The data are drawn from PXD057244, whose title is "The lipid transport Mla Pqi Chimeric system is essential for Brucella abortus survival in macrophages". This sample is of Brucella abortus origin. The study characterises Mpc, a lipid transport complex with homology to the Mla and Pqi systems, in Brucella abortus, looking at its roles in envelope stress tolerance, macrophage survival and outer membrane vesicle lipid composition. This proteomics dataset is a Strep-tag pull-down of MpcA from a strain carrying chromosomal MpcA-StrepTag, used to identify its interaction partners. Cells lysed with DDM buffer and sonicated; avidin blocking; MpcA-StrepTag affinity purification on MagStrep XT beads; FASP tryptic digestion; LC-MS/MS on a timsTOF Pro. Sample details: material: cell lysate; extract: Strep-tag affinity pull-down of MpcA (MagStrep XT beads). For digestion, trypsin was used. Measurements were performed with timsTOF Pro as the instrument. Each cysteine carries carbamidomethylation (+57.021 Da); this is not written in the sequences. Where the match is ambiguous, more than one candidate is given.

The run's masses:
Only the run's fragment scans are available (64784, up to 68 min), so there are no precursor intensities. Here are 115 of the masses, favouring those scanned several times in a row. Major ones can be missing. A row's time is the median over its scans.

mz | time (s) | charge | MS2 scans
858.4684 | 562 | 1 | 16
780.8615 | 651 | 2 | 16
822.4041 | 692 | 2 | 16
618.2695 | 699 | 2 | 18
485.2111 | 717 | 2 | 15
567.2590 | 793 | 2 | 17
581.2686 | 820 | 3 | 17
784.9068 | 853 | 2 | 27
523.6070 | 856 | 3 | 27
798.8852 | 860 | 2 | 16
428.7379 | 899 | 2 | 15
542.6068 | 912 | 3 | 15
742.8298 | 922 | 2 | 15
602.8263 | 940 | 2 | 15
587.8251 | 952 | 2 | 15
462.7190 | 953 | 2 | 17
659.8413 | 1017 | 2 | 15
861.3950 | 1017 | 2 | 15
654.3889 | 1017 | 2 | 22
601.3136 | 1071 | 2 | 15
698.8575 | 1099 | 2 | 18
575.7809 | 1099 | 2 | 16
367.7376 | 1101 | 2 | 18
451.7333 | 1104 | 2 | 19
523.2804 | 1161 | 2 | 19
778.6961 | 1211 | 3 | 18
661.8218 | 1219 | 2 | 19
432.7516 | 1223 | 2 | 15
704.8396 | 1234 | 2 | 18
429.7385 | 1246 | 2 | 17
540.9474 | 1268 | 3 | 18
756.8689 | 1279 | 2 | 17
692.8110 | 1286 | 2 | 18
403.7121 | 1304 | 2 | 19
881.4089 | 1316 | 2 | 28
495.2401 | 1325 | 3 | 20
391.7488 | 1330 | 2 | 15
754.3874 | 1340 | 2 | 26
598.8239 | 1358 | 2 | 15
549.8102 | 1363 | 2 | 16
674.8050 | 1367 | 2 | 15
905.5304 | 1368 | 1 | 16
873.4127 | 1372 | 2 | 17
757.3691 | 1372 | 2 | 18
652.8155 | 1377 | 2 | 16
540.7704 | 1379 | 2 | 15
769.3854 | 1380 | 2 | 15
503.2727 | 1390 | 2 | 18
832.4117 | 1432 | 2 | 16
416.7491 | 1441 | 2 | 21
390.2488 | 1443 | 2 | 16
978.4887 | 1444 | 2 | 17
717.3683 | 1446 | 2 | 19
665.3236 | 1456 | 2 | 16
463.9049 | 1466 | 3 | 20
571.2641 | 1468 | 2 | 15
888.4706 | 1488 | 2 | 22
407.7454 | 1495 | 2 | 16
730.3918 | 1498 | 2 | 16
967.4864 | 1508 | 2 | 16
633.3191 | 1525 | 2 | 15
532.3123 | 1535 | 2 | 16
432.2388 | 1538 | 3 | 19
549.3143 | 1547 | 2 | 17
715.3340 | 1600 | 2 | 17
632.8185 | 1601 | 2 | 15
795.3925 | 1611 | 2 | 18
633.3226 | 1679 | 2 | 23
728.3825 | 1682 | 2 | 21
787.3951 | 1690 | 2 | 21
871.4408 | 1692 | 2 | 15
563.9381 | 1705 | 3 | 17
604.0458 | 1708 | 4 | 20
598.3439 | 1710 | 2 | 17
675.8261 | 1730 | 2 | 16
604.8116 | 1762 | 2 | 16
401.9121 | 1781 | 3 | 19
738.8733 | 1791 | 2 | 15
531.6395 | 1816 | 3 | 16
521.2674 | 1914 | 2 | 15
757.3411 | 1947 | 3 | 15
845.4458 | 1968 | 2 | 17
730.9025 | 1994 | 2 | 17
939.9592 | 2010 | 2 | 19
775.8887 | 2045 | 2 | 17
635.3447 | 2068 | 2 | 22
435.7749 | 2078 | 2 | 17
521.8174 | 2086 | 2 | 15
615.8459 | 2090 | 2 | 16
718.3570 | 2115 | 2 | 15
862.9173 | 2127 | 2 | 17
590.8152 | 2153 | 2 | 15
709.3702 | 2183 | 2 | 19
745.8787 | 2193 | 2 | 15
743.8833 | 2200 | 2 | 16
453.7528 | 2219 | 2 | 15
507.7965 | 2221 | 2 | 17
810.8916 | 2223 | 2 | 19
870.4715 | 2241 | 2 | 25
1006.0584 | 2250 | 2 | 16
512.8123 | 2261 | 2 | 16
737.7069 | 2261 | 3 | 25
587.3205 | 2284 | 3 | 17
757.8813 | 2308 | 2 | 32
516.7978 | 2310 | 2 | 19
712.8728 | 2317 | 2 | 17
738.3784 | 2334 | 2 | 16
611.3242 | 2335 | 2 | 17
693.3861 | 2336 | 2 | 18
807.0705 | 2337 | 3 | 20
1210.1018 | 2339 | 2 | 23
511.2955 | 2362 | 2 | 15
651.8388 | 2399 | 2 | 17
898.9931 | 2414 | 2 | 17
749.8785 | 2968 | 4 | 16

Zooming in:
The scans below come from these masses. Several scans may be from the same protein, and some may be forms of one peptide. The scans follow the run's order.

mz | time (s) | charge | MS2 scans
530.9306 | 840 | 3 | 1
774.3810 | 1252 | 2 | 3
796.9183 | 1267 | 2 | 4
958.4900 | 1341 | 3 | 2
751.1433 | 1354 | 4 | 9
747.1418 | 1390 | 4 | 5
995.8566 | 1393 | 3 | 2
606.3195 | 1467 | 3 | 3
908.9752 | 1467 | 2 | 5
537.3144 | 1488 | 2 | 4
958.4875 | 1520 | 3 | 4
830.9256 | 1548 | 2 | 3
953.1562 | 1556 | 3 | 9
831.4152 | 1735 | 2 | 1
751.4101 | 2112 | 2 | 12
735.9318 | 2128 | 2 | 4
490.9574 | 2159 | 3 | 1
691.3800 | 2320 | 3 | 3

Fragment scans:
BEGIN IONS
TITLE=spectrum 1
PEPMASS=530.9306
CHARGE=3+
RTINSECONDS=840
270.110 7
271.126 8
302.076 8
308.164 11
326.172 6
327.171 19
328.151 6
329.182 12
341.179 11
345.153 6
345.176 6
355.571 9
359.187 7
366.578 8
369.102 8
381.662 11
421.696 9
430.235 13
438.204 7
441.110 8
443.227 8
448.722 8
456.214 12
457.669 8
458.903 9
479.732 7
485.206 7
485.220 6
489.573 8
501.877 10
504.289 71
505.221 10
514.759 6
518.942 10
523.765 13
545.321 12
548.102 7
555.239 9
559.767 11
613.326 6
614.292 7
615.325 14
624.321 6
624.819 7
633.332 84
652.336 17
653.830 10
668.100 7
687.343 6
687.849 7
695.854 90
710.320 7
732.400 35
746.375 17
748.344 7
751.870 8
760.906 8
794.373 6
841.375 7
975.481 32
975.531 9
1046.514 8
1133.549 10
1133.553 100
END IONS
Peptide call: AESGLSADQVEGSGKR
Certainty: very high, 99%
Fragment ions: b3-H2O (270.110), y6-H2O^2 (308.164), int GLSA (329.182), int SGLS (345.176), y4-NH3 (430.235), y9-NH3^2 (479.732), y5 (504.289), y10-H2O^2 (514.759), y10^2 (523.765), y6-H2O (615.325), y6 (633.332), y13^2 (652.336), y14-NH3^2 (687.343), y14-NH3^2 13C (687.849), y14^2 (695.854), y7 (732.400), b9-H2O (841.375), y9 (975.481), y10 (1046.514), y11 (1133.553)

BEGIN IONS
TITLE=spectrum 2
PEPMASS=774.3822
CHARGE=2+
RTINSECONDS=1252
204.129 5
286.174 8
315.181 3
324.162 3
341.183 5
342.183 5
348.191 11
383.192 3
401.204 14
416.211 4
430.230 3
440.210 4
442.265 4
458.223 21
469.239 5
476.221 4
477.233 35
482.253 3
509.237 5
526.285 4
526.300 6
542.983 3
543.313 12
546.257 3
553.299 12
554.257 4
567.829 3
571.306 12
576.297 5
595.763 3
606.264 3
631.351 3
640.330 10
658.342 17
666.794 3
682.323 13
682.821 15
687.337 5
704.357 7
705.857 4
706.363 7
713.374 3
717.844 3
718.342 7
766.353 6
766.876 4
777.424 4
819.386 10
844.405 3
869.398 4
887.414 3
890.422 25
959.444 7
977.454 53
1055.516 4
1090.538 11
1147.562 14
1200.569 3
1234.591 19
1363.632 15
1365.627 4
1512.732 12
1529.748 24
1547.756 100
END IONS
Peptide call: LAESGLSADQVEGSGK
Certainty: very high, 99%
Fragment ions: a3 (286.174), y4 (348.191), b4-H2O (383.192), b4 (401.204), a5 (430.230), b5-H2O (440.210), b5 (458.223), y5 (477.233), a6 (543.313), b6-H2O (553.299), b6 (571.306), y6 (576.297), b7-H2O (640.330), b7 (658.342), y14^2 (682.323), y14^2 13C (682.821), y7-NH3 (687.337), y7 (704.357), y15^2 (717.844), y8 (819.386), b9 (844.405), y9 (890.422), y10-H2O (959.444), y10 (977.454), y11 (1090.538), y12 (1147.562), b12 (1200.569), y13 (1234.591), y14 (1363.632), precursor (1547.756)

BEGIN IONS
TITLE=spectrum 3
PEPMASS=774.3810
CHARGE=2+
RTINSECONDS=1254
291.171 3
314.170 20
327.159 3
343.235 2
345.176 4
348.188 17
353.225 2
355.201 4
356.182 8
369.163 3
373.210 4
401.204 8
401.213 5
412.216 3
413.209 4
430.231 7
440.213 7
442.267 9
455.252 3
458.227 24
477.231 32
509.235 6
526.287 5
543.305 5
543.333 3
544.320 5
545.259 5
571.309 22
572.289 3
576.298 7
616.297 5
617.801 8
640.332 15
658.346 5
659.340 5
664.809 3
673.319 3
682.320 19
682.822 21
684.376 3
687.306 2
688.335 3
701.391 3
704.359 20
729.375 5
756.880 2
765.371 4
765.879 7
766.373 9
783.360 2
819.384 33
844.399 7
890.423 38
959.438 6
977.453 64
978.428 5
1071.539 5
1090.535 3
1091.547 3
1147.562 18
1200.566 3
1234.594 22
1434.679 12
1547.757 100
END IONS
Same precursor as scan 2 and at about the same time. Recurring here: that scan's y7, y8, y9, y10, y11, y12, y13 and y14^2.
Peptide call: LAESGLSADQVEGSGK
Certainty: very high, 99%
Fragment ions: y3 (291.171), b3 (314.170), int SGLS (345.176), y4 (348.188), a4 (373.210), b4 (401.204), a5 (430.231), b5-H2O (440.213), b5 (458.227), y5 (477.231), b6 (571.309), y6 (576.298), y13^2 (617.801), b7-H2O (640.332), b7 (658.346), y14-H2O^2 (673.319), y14^2 (682.320), y14^2 13C (682.822), y7 (704.359), b8 (729.375), precursor-H2O^2 (765.371), precursor-NH3^2 (765.879), y8 (819.384), b9 (844.399), y9 (890.423), y10-H2O (959.438), y10 (977.453), b11 (1071.539), y11 (1090.535), y11 13C (1091.547), y12 (1147.562), b12 (1200.566), y13 (1234.594), y15 (1434.679), precursor (1547.757)

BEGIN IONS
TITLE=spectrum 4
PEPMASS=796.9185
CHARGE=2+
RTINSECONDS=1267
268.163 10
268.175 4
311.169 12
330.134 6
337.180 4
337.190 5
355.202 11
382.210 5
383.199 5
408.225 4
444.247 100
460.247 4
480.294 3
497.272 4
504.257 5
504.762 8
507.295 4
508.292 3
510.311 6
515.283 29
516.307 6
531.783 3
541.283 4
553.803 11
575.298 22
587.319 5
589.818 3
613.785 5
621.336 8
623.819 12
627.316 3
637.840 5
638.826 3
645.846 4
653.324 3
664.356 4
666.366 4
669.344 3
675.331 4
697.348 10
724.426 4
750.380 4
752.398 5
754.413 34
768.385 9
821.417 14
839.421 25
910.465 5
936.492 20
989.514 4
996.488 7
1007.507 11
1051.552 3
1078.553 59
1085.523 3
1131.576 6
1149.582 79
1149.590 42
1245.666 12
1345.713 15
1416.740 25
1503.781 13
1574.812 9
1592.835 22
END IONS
Peptide call: EEAKPAAAAPAAAPVASA
Certainty: very high, 99%
Fragment ions: int APV (268.163), int PAAA (311.169), b3 (330.134), int PAAAA (382.210), int PAAAP (408.225), y5 (444.247), y6-H2O (497.272), b11^2 (504.257), int PAAAPV (507.295), y6 (515.283), b13^2 (575.298), b14^2 (623.819), b15-H2O^2 (664.356), b7 (697.348), b8-H2O (750.380), b17^2 (752.398), y9 (754.413), b8 (768.385), b9-H2O (821.417), b9 (839.421), b10 (936.492), b11-H2O (989.514), b11 (1007.507), b12 (1078.553), b13-H2O (1131.576), b13 (1149.590), b15 (1345.713), b16 (1416.740), b17 (1503.781), precursor (1592.835)

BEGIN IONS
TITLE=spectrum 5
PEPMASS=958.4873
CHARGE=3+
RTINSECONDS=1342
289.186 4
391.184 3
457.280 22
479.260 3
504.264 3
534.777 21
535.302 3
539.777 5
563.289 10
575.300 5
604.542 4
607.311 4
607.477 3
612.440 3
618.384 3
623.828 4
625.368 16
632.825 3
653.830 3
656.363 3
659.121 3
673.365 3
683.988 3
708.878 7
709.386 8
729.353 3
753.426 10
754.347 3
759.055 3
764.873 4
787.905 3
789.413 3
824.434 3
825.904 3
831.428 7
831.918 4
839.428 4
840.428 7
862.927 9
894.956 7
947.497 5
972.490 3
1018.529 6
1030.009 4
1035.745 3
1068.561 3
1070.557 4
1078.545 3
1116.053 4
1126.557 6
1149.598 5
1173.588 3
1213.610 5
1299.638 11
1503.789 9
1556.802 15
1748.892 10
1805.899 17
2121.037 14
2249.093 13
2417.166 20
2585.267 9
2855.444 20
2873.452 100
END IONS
Against scan 4, this peptide measures about 1280.62 Da heavier. Shared peaks include scan 4's b9, b11^2, b12, b13, b13^2, b14^2 and b17.
Peptide call: EEAKPAAAAPAAAPVASASSGPAM(+15.99)QPAPAAAK
Certainty: very high, 99%
Fragment ions: y3 (289.186), y5 (457.280), int PAAAAP (479.260), b11^2 (504.264), y11^2 (534.777), b12^2 (539.777), y12^2 (563.289), b13^2 (575.300), b14^2 (623.828), y7 (625.368), b15^2 (673.365), b16^2 (708.878), b16^2 13C (709.386), y16^2 (729.353), y8 (753.426), y17^2 (764.873), b18^2 (787.905), b19^2 (831.428), b9 (839.428), y19^2 (862.927), b21-NH3^2 (894.956), y11 (1068.561), b12 (1078.545), b25-H2O^2 (1116.053), b13 (1149.598), b26^2 (1173.588), y14 (1299.638), b17 (1503.789), b18-H2O (1556.802), b20 (1748.892), b21 (1805.899), b24 (2121.037), b25 (2249.093), b27 (2417.166), b29 (2585.267), precursor (2873.452)

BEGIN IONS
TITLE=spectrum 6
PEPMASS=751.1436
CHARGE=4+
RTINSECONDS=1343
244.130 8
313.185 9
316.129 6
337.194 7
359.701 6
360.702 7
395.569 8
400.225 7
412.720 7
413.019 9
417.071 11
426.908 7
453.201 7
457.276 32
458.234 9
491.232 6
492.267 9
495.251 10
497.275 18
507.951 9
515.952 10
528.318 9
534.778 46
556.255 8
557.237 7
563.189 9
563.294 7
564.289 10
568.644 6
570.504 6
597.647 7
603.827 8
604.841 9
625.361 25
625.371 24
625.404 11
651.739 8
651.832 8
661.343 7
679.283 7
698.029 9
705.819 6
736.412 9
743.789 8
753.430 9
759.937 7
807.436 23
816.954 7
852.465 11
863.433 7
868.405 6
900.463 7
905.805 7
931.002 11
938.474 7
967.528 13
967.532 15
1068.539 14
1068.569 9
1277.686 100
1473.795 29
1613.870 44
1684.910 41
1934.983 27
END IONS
Compared with scan 5, the neutral mass is about 128.11 Da heavier. The peaks in common include that scan's y5, y7, y8, y11, y11^2 and y12^2. Moved by the same mass, divided by the ion's charge: that scan's b9 to 967.528 (b10 here), b12^2 to 603.827 (b13^2 here), b13 to 1277.686 (b14 here).
Peptide call: KEEAKPAAAAPAAAPVASASSGPAM(+15.99)QPAPAAAK
Certainty: high, 90%
Fragment ions: y7^2 (313.185), y5 (457.276), b4 (458.234), y6 (528.318), y11^2 (534.778), y12^2 (563.294), b13^2 (603.827), y7 (625.371), b7-H2O (736.412), y8 (753.430), b8-H2O (807.436), y9 (900.463), b10 (967.528), y11 (1068.539), b14 (1277.686), b16 (1473.795), b18-H2O (1613.870), b19-H2O (1684.910)

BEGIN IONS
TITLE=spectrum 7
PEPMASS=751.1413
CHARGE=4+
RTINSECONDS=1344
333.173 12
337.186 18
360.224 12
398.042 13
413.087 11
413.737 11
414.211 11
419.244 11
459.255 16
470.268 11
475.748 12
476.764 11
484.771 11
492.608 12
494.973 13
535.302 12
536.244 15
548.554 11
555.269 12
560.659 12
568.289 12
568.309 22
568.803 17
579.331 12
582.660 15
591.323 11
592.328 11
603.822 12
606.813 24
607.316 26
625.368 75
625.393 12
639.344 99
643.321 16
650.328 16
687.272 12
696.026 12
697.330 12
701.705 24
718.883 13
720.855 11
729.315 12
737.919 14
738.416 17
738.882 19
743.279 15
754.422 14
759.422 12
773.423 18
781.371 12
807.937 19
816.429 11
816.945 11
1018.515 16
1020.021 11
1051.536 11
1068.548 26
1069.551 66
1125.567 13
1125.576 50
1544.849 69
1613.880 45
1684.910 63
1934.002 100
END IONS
The same precursor as scan 6 and at about the same time. Recurring here: scan 6's b13^2, y7 and y11.
Peptide call: KEEAKPAAAAPAAAPVASASSGPAM(+15.99)QPAPAAAK
Certainty: high, 90%
Fragment ions: int PAPA (337.186), y4 (360.224), b10-NH3^2 (475.748), b12^2 (568.309), b13^2 (603.822), y13^2 (606.813), y13^2 13C (607.316), y7 (625.368), b14^2 (639.344), y14^2 (650.328), y16-NH3^2 (720.855), b7 (754.422), b18-NH3^2 (807.937), b18^2 (816.429), b24^2 (1051.536), y11 (1068.548), y12 (1125.576), b17 (1544.849), b18-H2O (1613.880), b19-H2O (1684.910), b22 (1934.002)

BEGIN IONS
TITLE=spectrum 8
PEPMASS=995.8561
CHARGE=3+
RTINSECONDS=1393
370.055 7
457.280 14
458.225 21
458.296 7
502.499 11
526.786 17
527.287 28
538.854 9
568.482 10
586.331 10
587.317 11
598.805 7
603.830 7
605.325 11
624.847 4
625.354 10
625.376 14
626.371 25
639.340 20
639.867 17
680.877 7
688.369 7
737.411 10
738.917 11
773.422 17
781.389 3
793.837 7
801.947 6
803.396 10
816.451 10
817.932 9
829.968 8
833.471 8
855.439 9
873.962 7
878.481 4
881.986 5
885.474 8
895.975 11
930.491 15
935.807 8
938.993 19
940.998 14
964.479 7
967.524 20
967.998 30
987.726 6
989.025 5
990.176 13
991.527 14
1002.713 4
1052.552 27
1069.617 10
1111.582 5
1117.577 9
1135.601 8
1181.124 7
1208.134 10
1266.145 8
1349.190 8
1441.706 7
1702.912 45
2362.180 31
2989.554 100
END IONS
Compared with scan 7, the neutral mass is about 15.99 Da lighter. The peaks in common include that scan's b13^2, b14^2 and y7. Shifted by that mass, divided by the ion's charge: scan 7's y11 to 1052.552, y13^2 to 598.805.
Peptide call: KEEAKPAAAAPAAAPVASASSGPAMQPAPAAAK
Certainty: very high, 99%
Fragment ions: y5 (457.280), b4 (458.225), y11^2 (526.786), b5 (586.331), y13^2 (598.805), b13^2 (603.830), y7 (625.376), b14^2 (639.340), b16^2 (737.411), b18^2 (816.451), b9-H2O (878.481), b21-NH3^2 (930.491), b21^2 (938.993), b10 (967.524), precursor-NH3^3 (990.176), y11 (1052.552), b12 (1135.601), b30^2 (1349.190), y16 (1441.706), b19 (1702.912)

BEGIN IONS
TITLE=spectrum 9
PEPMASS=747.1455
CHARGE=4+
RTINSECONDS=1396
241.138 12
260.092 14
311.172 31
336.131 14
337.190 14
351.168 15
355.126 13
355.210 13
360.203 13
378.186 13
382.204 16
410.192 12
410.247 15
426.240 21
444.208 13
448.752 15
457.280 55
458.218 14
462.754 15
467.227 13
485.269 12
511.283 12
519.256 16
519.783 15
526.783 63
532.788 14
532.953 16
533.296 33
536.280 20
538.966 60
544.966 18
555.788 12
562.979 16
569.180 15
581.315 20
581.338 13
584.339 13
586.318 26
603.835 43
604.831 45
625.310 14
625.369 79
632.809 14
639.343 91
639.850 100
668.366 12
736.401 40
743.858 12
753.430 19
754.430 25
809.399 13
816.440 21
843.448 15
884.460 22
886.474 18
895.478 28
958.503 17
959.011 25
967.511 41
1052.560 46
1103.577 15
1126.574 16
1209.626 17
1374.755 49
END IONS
Same neutral mass as scan 8, at another charge and at about the same time. The peaks in common include that scan's b10, b13^2, b14^2, b18^2, y5, y7, y11 and y11^2.
Peptide call: KEEAKPAAAAPAAAPVASASSGPAMQPAPAAAK
Certainty: high, 90%
Fragment ions: int PAAA (311.172), int PAPA (337.190), b9^2 (448.752), y5 (457.280), b4 (458.218), y6-NH3 (511.283), y11^2 (526.783), b11^2 (532.788), b5 (586.318), b13^2 (603.835), y7 (625.369), b14^2 (639.343), b14^2 13C (639.850), b7-H2O (736.401), y8 (753.430), b18^2 (816.440), y29^3 (843.448), y9 (884.460), b20-H2O^2 (886.474), b20^2 (895.478), b22-H2O^2 (958.503), b22-H2O^2 13C (959.011), b10 (967.511), y11 (1052.560), b15 (1374.755)

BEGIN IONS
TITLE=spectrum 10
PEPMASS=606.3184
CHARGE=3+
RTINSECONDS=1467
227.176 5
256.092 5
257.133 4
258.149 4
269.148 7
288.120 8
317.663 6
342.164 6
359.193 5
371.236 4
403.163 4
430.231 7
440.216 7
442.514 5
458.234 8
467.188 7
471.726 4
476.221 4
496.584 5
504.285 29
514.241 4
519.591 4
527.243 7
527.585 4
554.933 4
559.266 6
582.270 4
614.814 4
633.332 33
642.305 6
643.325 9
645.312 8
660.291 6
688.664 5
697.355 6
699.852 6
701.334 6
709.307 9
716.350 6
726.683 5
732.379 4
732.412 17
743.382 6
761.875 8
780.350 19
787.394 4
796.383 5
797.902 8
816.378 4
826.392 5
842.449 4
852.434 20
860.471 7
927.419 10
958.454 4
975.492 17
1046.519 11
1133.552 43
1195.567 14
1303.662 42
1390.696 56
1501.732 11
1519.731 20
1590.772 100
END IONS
Relative to scan 1, this peptide measures about 226.16 Da heavier. Recurring here: that scan's y5, y6, y7, y9, y10 and y11.
Peptide call: LLAESGLSADQVEGSGKR
Certainty: very high, 99%
Fragment ions: b2 (227.176), int AES (288.120), y5 (504.285), y12-H2O^2 (614.814), y6 (633.332), y13-H2O^2 (643.325), y7 (732.412), b9 (842.449), y17^2 (852.434), y8 (860.471), y9-NH3 (958.454), y9 (975.492), y10 (1046.519), y11 (1133.552), y13 (1303.662), y14 (1390.696), y15-H2O (1501.732), y15 (1519.731), y16 (1590.772)

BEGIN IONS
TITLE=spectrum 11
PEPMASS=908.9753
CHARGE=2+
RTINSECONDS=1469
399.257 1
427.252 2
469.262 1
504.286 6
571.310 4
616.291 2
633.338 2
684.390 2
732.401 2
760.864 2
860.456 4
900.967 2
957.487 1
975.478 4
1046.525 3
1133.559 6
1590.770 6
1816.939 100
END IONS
The same neutral mass as scan 10, in a different charge state and at about the same time. The peaks in common include that scan's y5, y6, y7, y8, y9, y10, y11 and y16.
Peptide call: LLAESGLSADQVEGSGKR
Certainty: very high, 99%
Fragment ions: a4 (399.257), b4 (427.252), y5 (504.286), b6 (571.310), y6 (633.338), b7 (684.390), y7 (732.401), y8 (860.456), b10 (957.487), y9 (975.478), y10 (1046.525), y11 (1133.559), y16 (1590.770), precursor (1816.939)

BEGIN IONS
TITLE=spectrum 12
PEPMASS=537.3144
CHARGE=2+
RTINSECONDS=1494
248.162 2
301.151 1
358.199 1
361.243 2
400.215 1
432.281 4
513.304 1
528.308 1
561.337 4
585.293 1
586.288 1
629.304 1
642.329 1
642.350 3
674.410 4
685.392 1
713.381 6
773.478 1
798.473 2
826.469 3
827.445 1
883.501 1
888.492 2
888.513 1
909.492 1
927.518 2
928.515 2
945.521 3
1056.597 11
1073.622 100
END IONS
Peptide call: KGDVLEAITK
Certainty: very high, 99%
Fragment ions: y2 (248.162), b3 (301.151), y3 (361.243), b4 (400.215), y4 (432.281), b5 (513.304), precursor-H2O^2 (528.308), b6 (642.350), y6 (674.410), a7 (685.392), b7 (713.381), y7 (773.478), a8 (798.473), b8 (826.469), y8 (888.513), b9-H2O (909.492), b9 (927.518), y9-NH3 (928.515), y9 (945.521), precursor (1073.622)

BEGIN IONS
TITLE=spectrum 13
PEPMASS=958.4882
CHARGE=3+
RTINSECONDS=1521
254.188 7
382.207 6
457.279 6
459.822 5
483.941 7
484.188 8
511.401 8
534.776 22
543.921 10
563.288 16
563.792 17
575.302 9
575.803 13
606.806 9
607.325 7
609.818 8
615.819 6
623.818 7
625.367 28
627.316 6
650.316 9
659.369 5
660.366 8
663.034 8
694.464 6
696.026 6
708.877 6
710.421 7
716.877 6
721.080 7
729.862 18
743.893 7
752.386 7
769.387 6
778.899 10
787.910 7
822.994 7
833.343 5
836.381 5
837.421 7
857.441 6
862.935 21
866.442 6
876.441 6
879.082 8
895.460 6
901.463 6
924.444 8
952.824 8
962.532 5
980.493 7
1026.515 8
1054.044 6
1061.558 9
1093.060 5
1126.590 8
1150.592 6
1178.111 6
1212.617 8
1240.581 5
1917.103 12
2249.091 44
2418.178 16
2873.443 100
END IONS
The same precursor as scan 5, but 3 min later. Recurring here: scan 5's b16^2, b18^2, b25, y5, y7, y11^2, y12^2 and y19^2.
Peptide call: EEAKPAAAAPAAAPVASASSGPAM(+15.99)QPAPAAAK
Certainty: high, 90%
Fragment ions: int PAAAA (382.207), y5 (457.279), y11^2 (534.776), y12^2 (563.288), y12^2 13C (563.792), b13^2 (575.302), y13^2 (606.806), b14^2 (623.818), y7 (625.367), y14^2 (650.316), b16^2 (708.877), b17-NH3^2 (743.893), b17^2 (752.386), b18-H2O^2 (778.899), b18^2 (787.910), y19^2 (862.935), b20-NH3^2 (866.442), precursor-NH3^3 (952.824), y13 (1212.617), b25 (2249.091), precursor (2873.443)

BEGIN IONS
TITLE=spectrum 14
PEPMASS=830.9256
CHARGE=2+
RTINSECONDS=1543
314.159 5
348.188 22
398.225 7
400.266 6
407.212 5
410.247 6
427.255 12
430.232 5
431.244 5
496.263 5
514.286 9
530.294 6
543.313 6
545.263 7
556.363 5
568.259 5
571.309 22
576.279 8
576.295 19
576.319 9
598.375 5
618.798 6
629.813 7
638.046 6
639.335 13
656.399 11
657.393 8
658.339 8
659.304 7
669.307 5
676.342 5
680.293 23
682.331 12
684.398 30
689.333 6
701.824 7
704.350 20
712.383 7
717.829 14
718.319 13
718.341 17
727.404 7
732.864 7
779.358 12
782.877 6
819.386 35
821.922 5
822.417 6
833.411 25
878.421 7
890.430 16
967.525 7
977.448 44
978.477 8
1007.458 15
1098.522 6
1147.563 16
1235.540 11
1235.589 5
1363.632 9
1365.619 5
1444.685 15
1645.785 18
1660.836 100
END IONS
Relative to scan 2, the neutral mass is about 113.09 Da heavier. Recurring here: that scan's y7, y8, y9, y10, y12, y14, y14^2 and y15^2. Shifted by that mass: scan 2's b4 to 514.286 (b5 here), b5 to 571.309 (b6 here), b6 to 684.398 (b7 here).
Peptide call: LLAESGLSADQVEGSGK
Certainty: very high, 99%
Fragment ions: y4 (348.188), b4 (427.255), b5 (514.286), a6 (543.313), b6 (571.309), y6 (576.295), a7 (656.399), y14^2 (682.331), b7 (684.398), y7 (704.350), y15^2 (717.829), y8 (819.386), precursor-H2O^2 (821.922), precursor-NH3^2 (822.417), y9 (890.430), y10 (977.448), y12 (1147.563), y14 (1363.632), precursor (1660.836)

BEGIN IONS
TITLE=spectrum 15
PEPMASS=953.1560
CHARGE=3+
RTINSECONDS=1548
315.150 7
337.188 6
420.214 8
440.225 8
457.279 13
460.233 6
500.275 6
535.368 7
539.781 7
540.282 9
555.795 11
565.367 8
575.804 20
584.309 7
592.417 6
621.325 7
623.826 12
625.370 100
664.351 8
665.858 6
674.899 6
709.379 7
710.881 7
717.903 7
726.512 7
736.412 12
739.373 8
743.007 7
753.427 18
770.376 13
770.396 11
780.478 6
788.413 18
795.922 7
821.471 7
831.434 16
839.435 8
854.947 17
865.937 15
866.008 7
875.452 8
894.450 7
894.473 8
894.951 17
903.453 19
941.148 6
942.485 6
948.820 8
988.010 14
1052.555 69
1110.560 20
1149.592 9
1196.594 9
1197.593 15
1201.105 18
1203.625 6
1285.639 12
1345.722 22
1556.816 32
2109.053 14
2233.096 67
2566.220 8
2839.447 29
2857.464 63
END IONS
Relative to scan 5, the neutral mass is about 15.99 Da lighter. Recurring here: scan 5's b9, b12^2, b13, b14^2, b19^2, y5, y7 and y8. Moved by the same mass, divided by the ion's charge: scan 5's b25 to 2233.096, y11 to 1052.555, y19^2 to 854.947.
Peptide call: EEAKPAAAAPAAAPVASASSGPAMQPAPAAAK
Certainty: high, 90%
Fragment ions: int PAPA (337.188), b9^2 (420.214), y5 (457.279), b10-NH3^2 (460.233), b12^2 (539.781), b12^2 13C (540.282), b14^2 (623.826), y7 (625.370), b15-H2O^2 (664.351), y8-NH3 (736.412), y8 (753.427), b19^2 (831.434), b9 (839.435), y19^2 (854.947), b20-H2O^2 (865.937), b21-H2O^2 (894.450), b21-NH3^2 (894.951), b21^2 (903.453), y11 (1052.555), b13 (1149.592), y13 (1196.594), b27^2 (1201.105), b15 (1345.722), b18-H2O (1556.816), b25 (2233.096), precursor (2857.464)

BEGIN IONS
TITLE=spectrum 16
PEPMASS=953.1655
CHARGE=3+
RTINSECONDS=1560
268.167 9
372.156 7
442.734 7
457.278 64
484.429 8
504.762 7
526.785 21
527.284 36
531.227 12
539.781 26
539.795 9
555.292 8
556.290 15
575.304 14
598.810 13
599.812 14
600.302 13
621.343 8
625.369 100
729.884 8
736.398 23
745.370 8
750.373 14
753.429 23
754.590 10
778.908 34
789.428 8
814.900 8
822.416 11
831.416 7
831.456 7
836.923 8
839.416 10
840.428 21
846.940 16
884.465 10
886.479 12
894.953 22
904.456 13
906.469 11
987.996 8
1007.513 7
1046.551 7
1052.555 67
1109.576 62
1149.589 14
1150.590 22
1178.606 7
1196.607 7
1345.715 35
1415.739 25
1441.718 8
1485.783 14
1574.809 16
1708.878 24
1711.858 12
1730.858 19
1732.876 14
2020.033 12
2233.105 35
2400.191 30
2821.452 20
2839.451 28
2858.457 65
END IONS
Same precursor as scan 15 and at about the same time. The peaks in common include scan 15's b15, b19^2, b25, y5, y7, y8, y11 and y13.
Peptide call: EEAKPAAAAPAAAPVASASSGPAMQPAPAAAK
Certainty: high, 90%
Fragment ions: int APV (268.167), y9^2 (442.734), y5 (457.278), y11^2 (526.785), b12^2 (539.781), y12^2 (555.292), b13^2 (575.304), y13^2 (598.810), y7 (625.369), y8-NH3 (736.398), b8-H2O (750.373), y8 (753.429), b18-H2O^2 (778.908), b19-H2O^2 (822.416), b19^2 (831.416), b9 (839.416), y9 (884.465), b21-NH3^2 (894.953), b11 (1007.513), y11 (1052.555), y12 (1109.576), b13 (1149.589), y13-H2O (1178.606), y13 (1196.607), b15 (1345.715), y16 (1441.718), b17-H2O (1485.783), b18 (1574.809), y19 (1708.878), b20-H2O (1730.858), b25 (2233.105), y28 (2400.191)

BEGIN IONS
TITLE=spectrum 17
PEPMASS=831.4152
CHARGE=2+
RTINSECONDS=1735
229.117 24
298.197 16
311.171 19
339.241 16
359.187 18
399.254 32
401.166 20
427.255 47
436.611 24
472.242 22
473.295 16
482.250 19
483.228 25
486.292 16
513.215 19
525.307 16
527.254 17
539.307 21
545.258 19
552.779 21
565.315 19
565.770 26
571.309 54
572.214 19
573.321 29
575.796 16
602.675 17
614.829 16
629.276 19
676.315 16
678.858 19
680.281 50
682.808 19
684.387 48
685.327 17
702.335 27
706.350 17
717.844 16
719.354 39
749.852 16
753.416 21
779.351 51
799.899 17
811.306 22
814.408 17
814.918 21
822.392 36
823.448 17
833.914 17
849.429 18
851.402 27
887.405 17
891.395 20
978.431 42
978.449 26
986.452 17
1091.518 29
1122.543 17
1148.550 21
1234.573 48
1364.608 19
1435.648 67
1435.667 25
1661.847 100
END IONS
Against scan 14, the neutral mass is about 0.98 Da heavier. The peaks in common include that scan's b4, b6 and b7. Shifted by that mass, divided by the ion's charge: that scan's y9 to 891.395, y10 to 978.431, y12 to 1148.550, y14 to 1364.608, y14^2 to 682.808.
Peptide call: LLAESGLSADQ(+0.98)VEGSGK
Certainty: moderate, 75%
Fragment ions: b4 (427.255), y12-H2O^2 (565.770), b6 (571.309), y14^2 (682.808), b7 (684.387), b8-H2O (753.416), precursor-H2O^2 (822.392), y9 (891.395), y10 (978.431), y11 (1091.518), y12 (1148.550), y14 (1364.608), y15 (1435.648)

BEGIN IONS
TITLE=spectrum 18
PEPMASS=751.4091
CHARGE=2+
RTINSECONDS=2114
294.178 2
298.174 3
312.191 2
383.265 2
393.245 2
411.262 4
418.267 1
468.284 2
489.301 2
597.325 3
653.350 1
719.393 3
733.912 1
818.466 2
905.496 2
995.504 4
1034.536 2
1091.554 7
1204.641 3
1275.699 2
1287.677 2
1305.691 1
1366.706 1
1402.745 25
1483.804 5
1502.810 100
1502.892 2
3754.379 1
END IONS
Peptide call: VPTLGESVTEATIGK
Certainty: very high, 99%
Fragment ions: b3 (298.174), int PTL (312.191), a4 (383.265), b4-H2O (393.245), b4 (411.262), y4 (418.267), b5 (468.284), y5 (489.301), b6 (597.325), y13^2 (653.350), y7 (719.393), y8 (818.466), y9 (905.496), b10-H2O (995.504), y10 (1034.536), y11 (1091.554), y12 (1204.641), y13-H2O (1287.677), y13 (1305.691), y14 (1402.745)

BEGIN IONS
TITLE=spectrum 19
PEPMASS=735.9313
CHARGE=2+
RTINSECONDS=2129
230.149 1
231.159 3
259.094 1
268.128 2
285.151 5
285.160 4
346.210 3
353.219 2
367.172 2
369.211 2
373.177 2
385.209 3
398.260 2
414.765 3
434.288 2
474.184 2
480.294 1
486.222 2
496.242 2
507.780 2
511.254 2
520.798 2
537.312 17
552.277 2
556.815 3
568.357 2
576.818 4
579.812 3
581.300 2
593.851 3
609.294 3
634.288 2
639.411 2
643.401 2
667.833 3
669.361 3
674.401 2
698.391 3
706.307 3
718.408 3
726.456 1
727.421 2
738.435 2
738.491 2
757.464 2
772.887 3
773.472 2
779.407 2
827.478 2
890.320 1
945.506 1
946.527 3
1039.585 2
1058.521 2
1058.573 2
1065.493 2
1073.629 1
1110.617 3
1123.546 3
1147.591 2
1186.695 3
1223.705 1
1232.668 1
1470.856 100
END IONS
Relative to scan 12, this peptide measures about 397.23 Da heavier. Recurring here: scan 12's y6 and y7. Shifted by that mass: scan 12's b3 to 698.391 (b7 here), b6 to 1039.585 (b10 here), b7 to 1110.617 (b11 here), b8 to 1223.705 (b12 here).
Peptide call: GQVLKGDVLEAITK
Certainty: very high, 99%
Fragment ions: y2-H2O (230.149), b3-NH3 (268.128), b3 (285.151), y10^2 (537.312), y11^2 (593.851), y12^2 (643.401), y6 (674.401), b7 (698.391), precursor-NH3^2 (727.421), y7 (773.472), b10 (1039.585), y10 (1073.629), b11 (1110.617), y11 (1186.695), b12 (1223.705), precursor (1470.856)

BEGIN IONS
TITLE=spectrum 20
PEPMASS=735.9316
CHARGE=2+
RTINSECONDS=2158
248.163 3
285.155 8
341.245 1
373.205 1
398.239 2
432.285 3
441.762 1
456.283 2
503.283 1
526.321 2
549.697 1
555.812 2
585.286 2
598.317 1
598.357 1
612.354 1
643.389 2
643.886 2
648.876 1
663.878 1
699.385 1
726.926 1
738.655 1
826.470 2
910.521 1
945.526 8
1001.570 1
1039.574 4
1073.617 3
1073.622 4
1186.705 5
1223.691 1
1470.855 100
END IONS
Same precursor as scan 19 and at about the same time. Shared peaks include scan 19's b3, b10, b12, y10, y11 and y12^2.
Peptide call: GQVLKGDVLEAITK
Certainty: very high, 99%
Fragment ions: y2 (248.163), b3 (285.155), b4 (398.239), y4 (432.285), b11^2 (555.812), b12^2 (612.354), y12^2 (643.389), y12^2 13C (643.886), precursor-H2O^2 (726.926), y9 (945.526), b10 (1039.574), y10 (1073.622), y11 (1186.705), b12 (1223.691), precursor (1470.855)

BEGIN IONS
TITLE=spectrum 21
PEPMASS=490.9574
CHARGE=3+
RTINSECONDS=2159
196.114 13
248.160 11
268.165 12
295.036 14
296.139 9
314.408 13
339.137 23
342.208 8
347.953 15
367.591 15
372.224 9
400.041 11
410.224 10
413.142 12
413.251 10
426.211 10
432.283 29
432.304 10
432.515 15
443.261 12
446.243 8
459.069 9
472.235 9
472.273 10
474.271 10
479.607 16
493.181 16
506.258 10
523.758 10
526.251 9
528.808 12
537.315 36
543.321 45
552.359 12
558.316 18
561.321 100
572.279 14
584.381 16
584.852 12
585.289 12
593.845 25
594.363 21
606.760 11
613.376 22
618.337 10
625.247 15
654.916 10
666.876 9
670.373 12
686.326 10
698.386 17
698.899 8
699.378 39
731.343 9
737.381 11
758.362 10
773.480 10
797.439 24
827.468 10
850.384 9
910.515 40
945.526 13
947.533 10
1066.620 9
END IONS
Same neutral mass as scan 20, at another charge and at about the same time. The peaks in common include that scan's y2, y4 and y9.
Peptide call: GQVLKGDVLEAITK
Certainty: very high, 99%
Fragment ions: y2 (248.160), y4 (432.283), y10-NH3^2 (528.808), y10^2 (537.315), y5-H2O (543.321), y5 (561.321), y11-H2O^2 (584.852), y11^2 (593.845), b7 (698.386), y13-NH3^2 (698.899), y7 (773.480), b8 (797.439), y9 (945.526)

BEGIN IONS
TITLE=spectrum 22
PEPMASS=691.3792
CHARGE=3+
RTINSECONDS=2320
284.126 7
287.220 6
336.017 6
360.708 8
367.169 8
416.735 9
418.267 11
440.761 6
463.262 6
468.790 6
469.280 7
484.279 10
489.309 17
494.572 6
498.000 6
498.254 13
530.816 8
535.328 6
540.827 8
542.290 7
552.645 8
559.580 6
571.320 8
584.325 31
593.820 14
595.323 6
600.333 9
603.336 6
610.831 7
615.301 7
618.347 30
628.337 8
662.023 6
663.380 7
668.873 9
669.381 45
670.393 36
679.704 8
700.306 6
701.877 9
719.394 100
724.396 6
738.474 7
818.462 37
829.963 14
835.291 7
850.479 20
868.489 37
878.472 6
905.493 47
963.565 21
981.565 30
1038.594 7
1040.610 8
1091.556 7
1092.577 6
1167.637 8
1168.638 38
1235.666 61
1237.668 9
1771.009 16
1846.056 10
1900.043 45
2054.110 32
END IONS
Relative to scan 18, this peptide measures about 570.31 Da heavier. Shared peaks include scan 18's y4, y5, y7, y8, y9 and y11. Shifted by that mass: scan 18's b3 to 868.489 (b8 here), b4 to 981.565 (b9 here), b5 to 1038.594 (b10 here), b6 to 1167.637 (b11 here).
Peptide call: ATEIRVPTLGESVTEATIGK
Certainty: very high, 99%
Fragment ions: b3-H2O (284.126), y4 (418.267), y5 (489.309), int PTLGE (498.254), b5 (571.320), b11^2 (584.325), y12-H2O^2 (593.820), y6-H2O (600.333), y6 (618.347), b6 (670.393), y14^2 (701.877), y7 (719.394), y8 (818.462), b8-H2O (850.479), b8 (868.489), b17^2 (878.472), y9 (905.493), b9-H2O (963.565), b9 (981.565), b10 (1038.594), y11 (1091.556), b11 (1167.637), y17 (1771.009), y18 (1900.043)

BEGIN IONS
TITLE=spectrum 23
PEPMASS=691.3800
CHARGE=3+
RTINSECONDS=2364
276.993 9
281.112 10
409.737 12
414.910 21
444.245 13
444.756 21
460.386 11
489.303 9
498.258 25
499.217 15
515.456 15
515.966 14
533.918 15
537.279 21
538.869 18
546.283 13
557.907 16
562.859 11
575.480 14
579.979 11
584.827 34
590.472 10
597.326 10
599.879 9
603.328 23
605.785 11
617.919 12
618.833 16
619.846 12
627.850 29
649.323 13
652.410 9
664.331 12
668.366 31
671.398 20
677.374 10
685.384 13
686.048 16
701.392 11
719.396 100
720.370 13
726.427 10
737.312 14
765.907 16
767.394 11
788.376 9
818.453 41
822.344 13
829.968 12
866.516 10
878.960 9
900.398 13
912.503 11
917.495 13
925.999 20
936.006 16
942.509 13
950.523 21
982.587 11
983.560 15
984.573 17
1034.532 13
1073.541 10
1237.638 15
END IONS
The same precursor as scan 22. The peaks in common include scan 22's y5, y7 and y8.
Peptide call: ATEIRVPTLGESVTEATIGK
Certainty: high, 90%
Fragment ions: y8^2 (409.737), y9-H2O^2 (444.245), y5 (489.303), int PTLGE (498.258), y11-H2O^2 (537.279), y11^2 (546.283), b12-H2O^2 (618.833), b12^2 (627.850), b13-H2O^2 (668.366), b13^2 (677.374), precursor-H2O^3 (685.384), y7-H2O (701.392), y7 (719.396), y8 (818.453), b18-H2O^2 (925.999), y18^2 (950.523), y10 (1034.532), y11-H2O (1073.541), b12-NH3 (1237.638)

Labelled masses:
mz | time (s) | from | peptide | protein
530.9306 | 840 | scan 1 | AESGLSADQVEGSGKR | sucB
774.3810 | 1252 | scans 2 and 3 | LAESGLSADQVEGSGK | sucB
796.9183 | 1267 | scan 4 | EEAKPAAAAPAAAPVASA | sucB
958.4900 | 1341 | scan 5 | EEAKPAAAAPAAAPVASASSGPAM(+15.99)QPAPAAAK | sucB
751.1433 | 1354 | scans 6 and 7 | KEEAKPAAAAPAAAPVASASSGPAM(+15.99)QPAPAAAK | sucB
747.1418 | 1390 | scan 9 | KEEAKPAAAAPAAAPVASASSGPAMQPAPAAAK | sucB
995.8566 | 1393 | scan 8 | KEEAKPAAAAPAAAPVASASSGPAMQPAPAAAK | sucB
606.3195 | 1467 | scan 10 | LLAESGLSADQVEGSGKR | sucB
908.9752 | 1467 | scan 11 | LLAESGLSADQVEGSGKR | sucB
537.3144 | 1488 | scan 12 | KGDVLEAITK | sucB
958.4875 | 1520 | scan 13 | EEAKPAAAAPAAAPVASASSGPAM(+15.99)QPAPAAAK | sucB
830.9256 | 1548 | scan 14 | LLAESGLSADQVEGSGK | sucB
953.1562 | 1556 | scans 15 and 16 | EEAKPAAAAPAAAPVASASSGPAMQPAPAAAK | sucB
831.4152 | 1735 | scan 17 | LLAESGLSADQ(+0.98)VEGSGK (uncertain) | sucB, if the peptide is right
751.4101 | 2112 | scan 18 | VPTLGESVTEATIGK | sucB
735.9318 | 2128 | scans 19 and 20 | GQVLKGDVLEAITK | sucB
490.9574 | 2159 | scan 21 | GQVLKGDVLEAITK | sucB
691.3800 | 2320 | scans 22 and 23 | ATEIRVPTLGESVTEATIGK | sucB

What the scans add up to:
- Scans 1, 2, 3, 4, 5, 6, 7, 8, 9, 10, 11, 12, 13, 14, 15, 16, 18, 19, 20, 21, 22 and 23: 11 peptides of Dihydrolipoyllysine-residue succinyltransferase component of 2-oxoglutarate dehydrogenase complex (sucB, Q57AX6). These scans cover residues 2-21 and 91-155 of its 408 residues. Scan 17 may belong here too.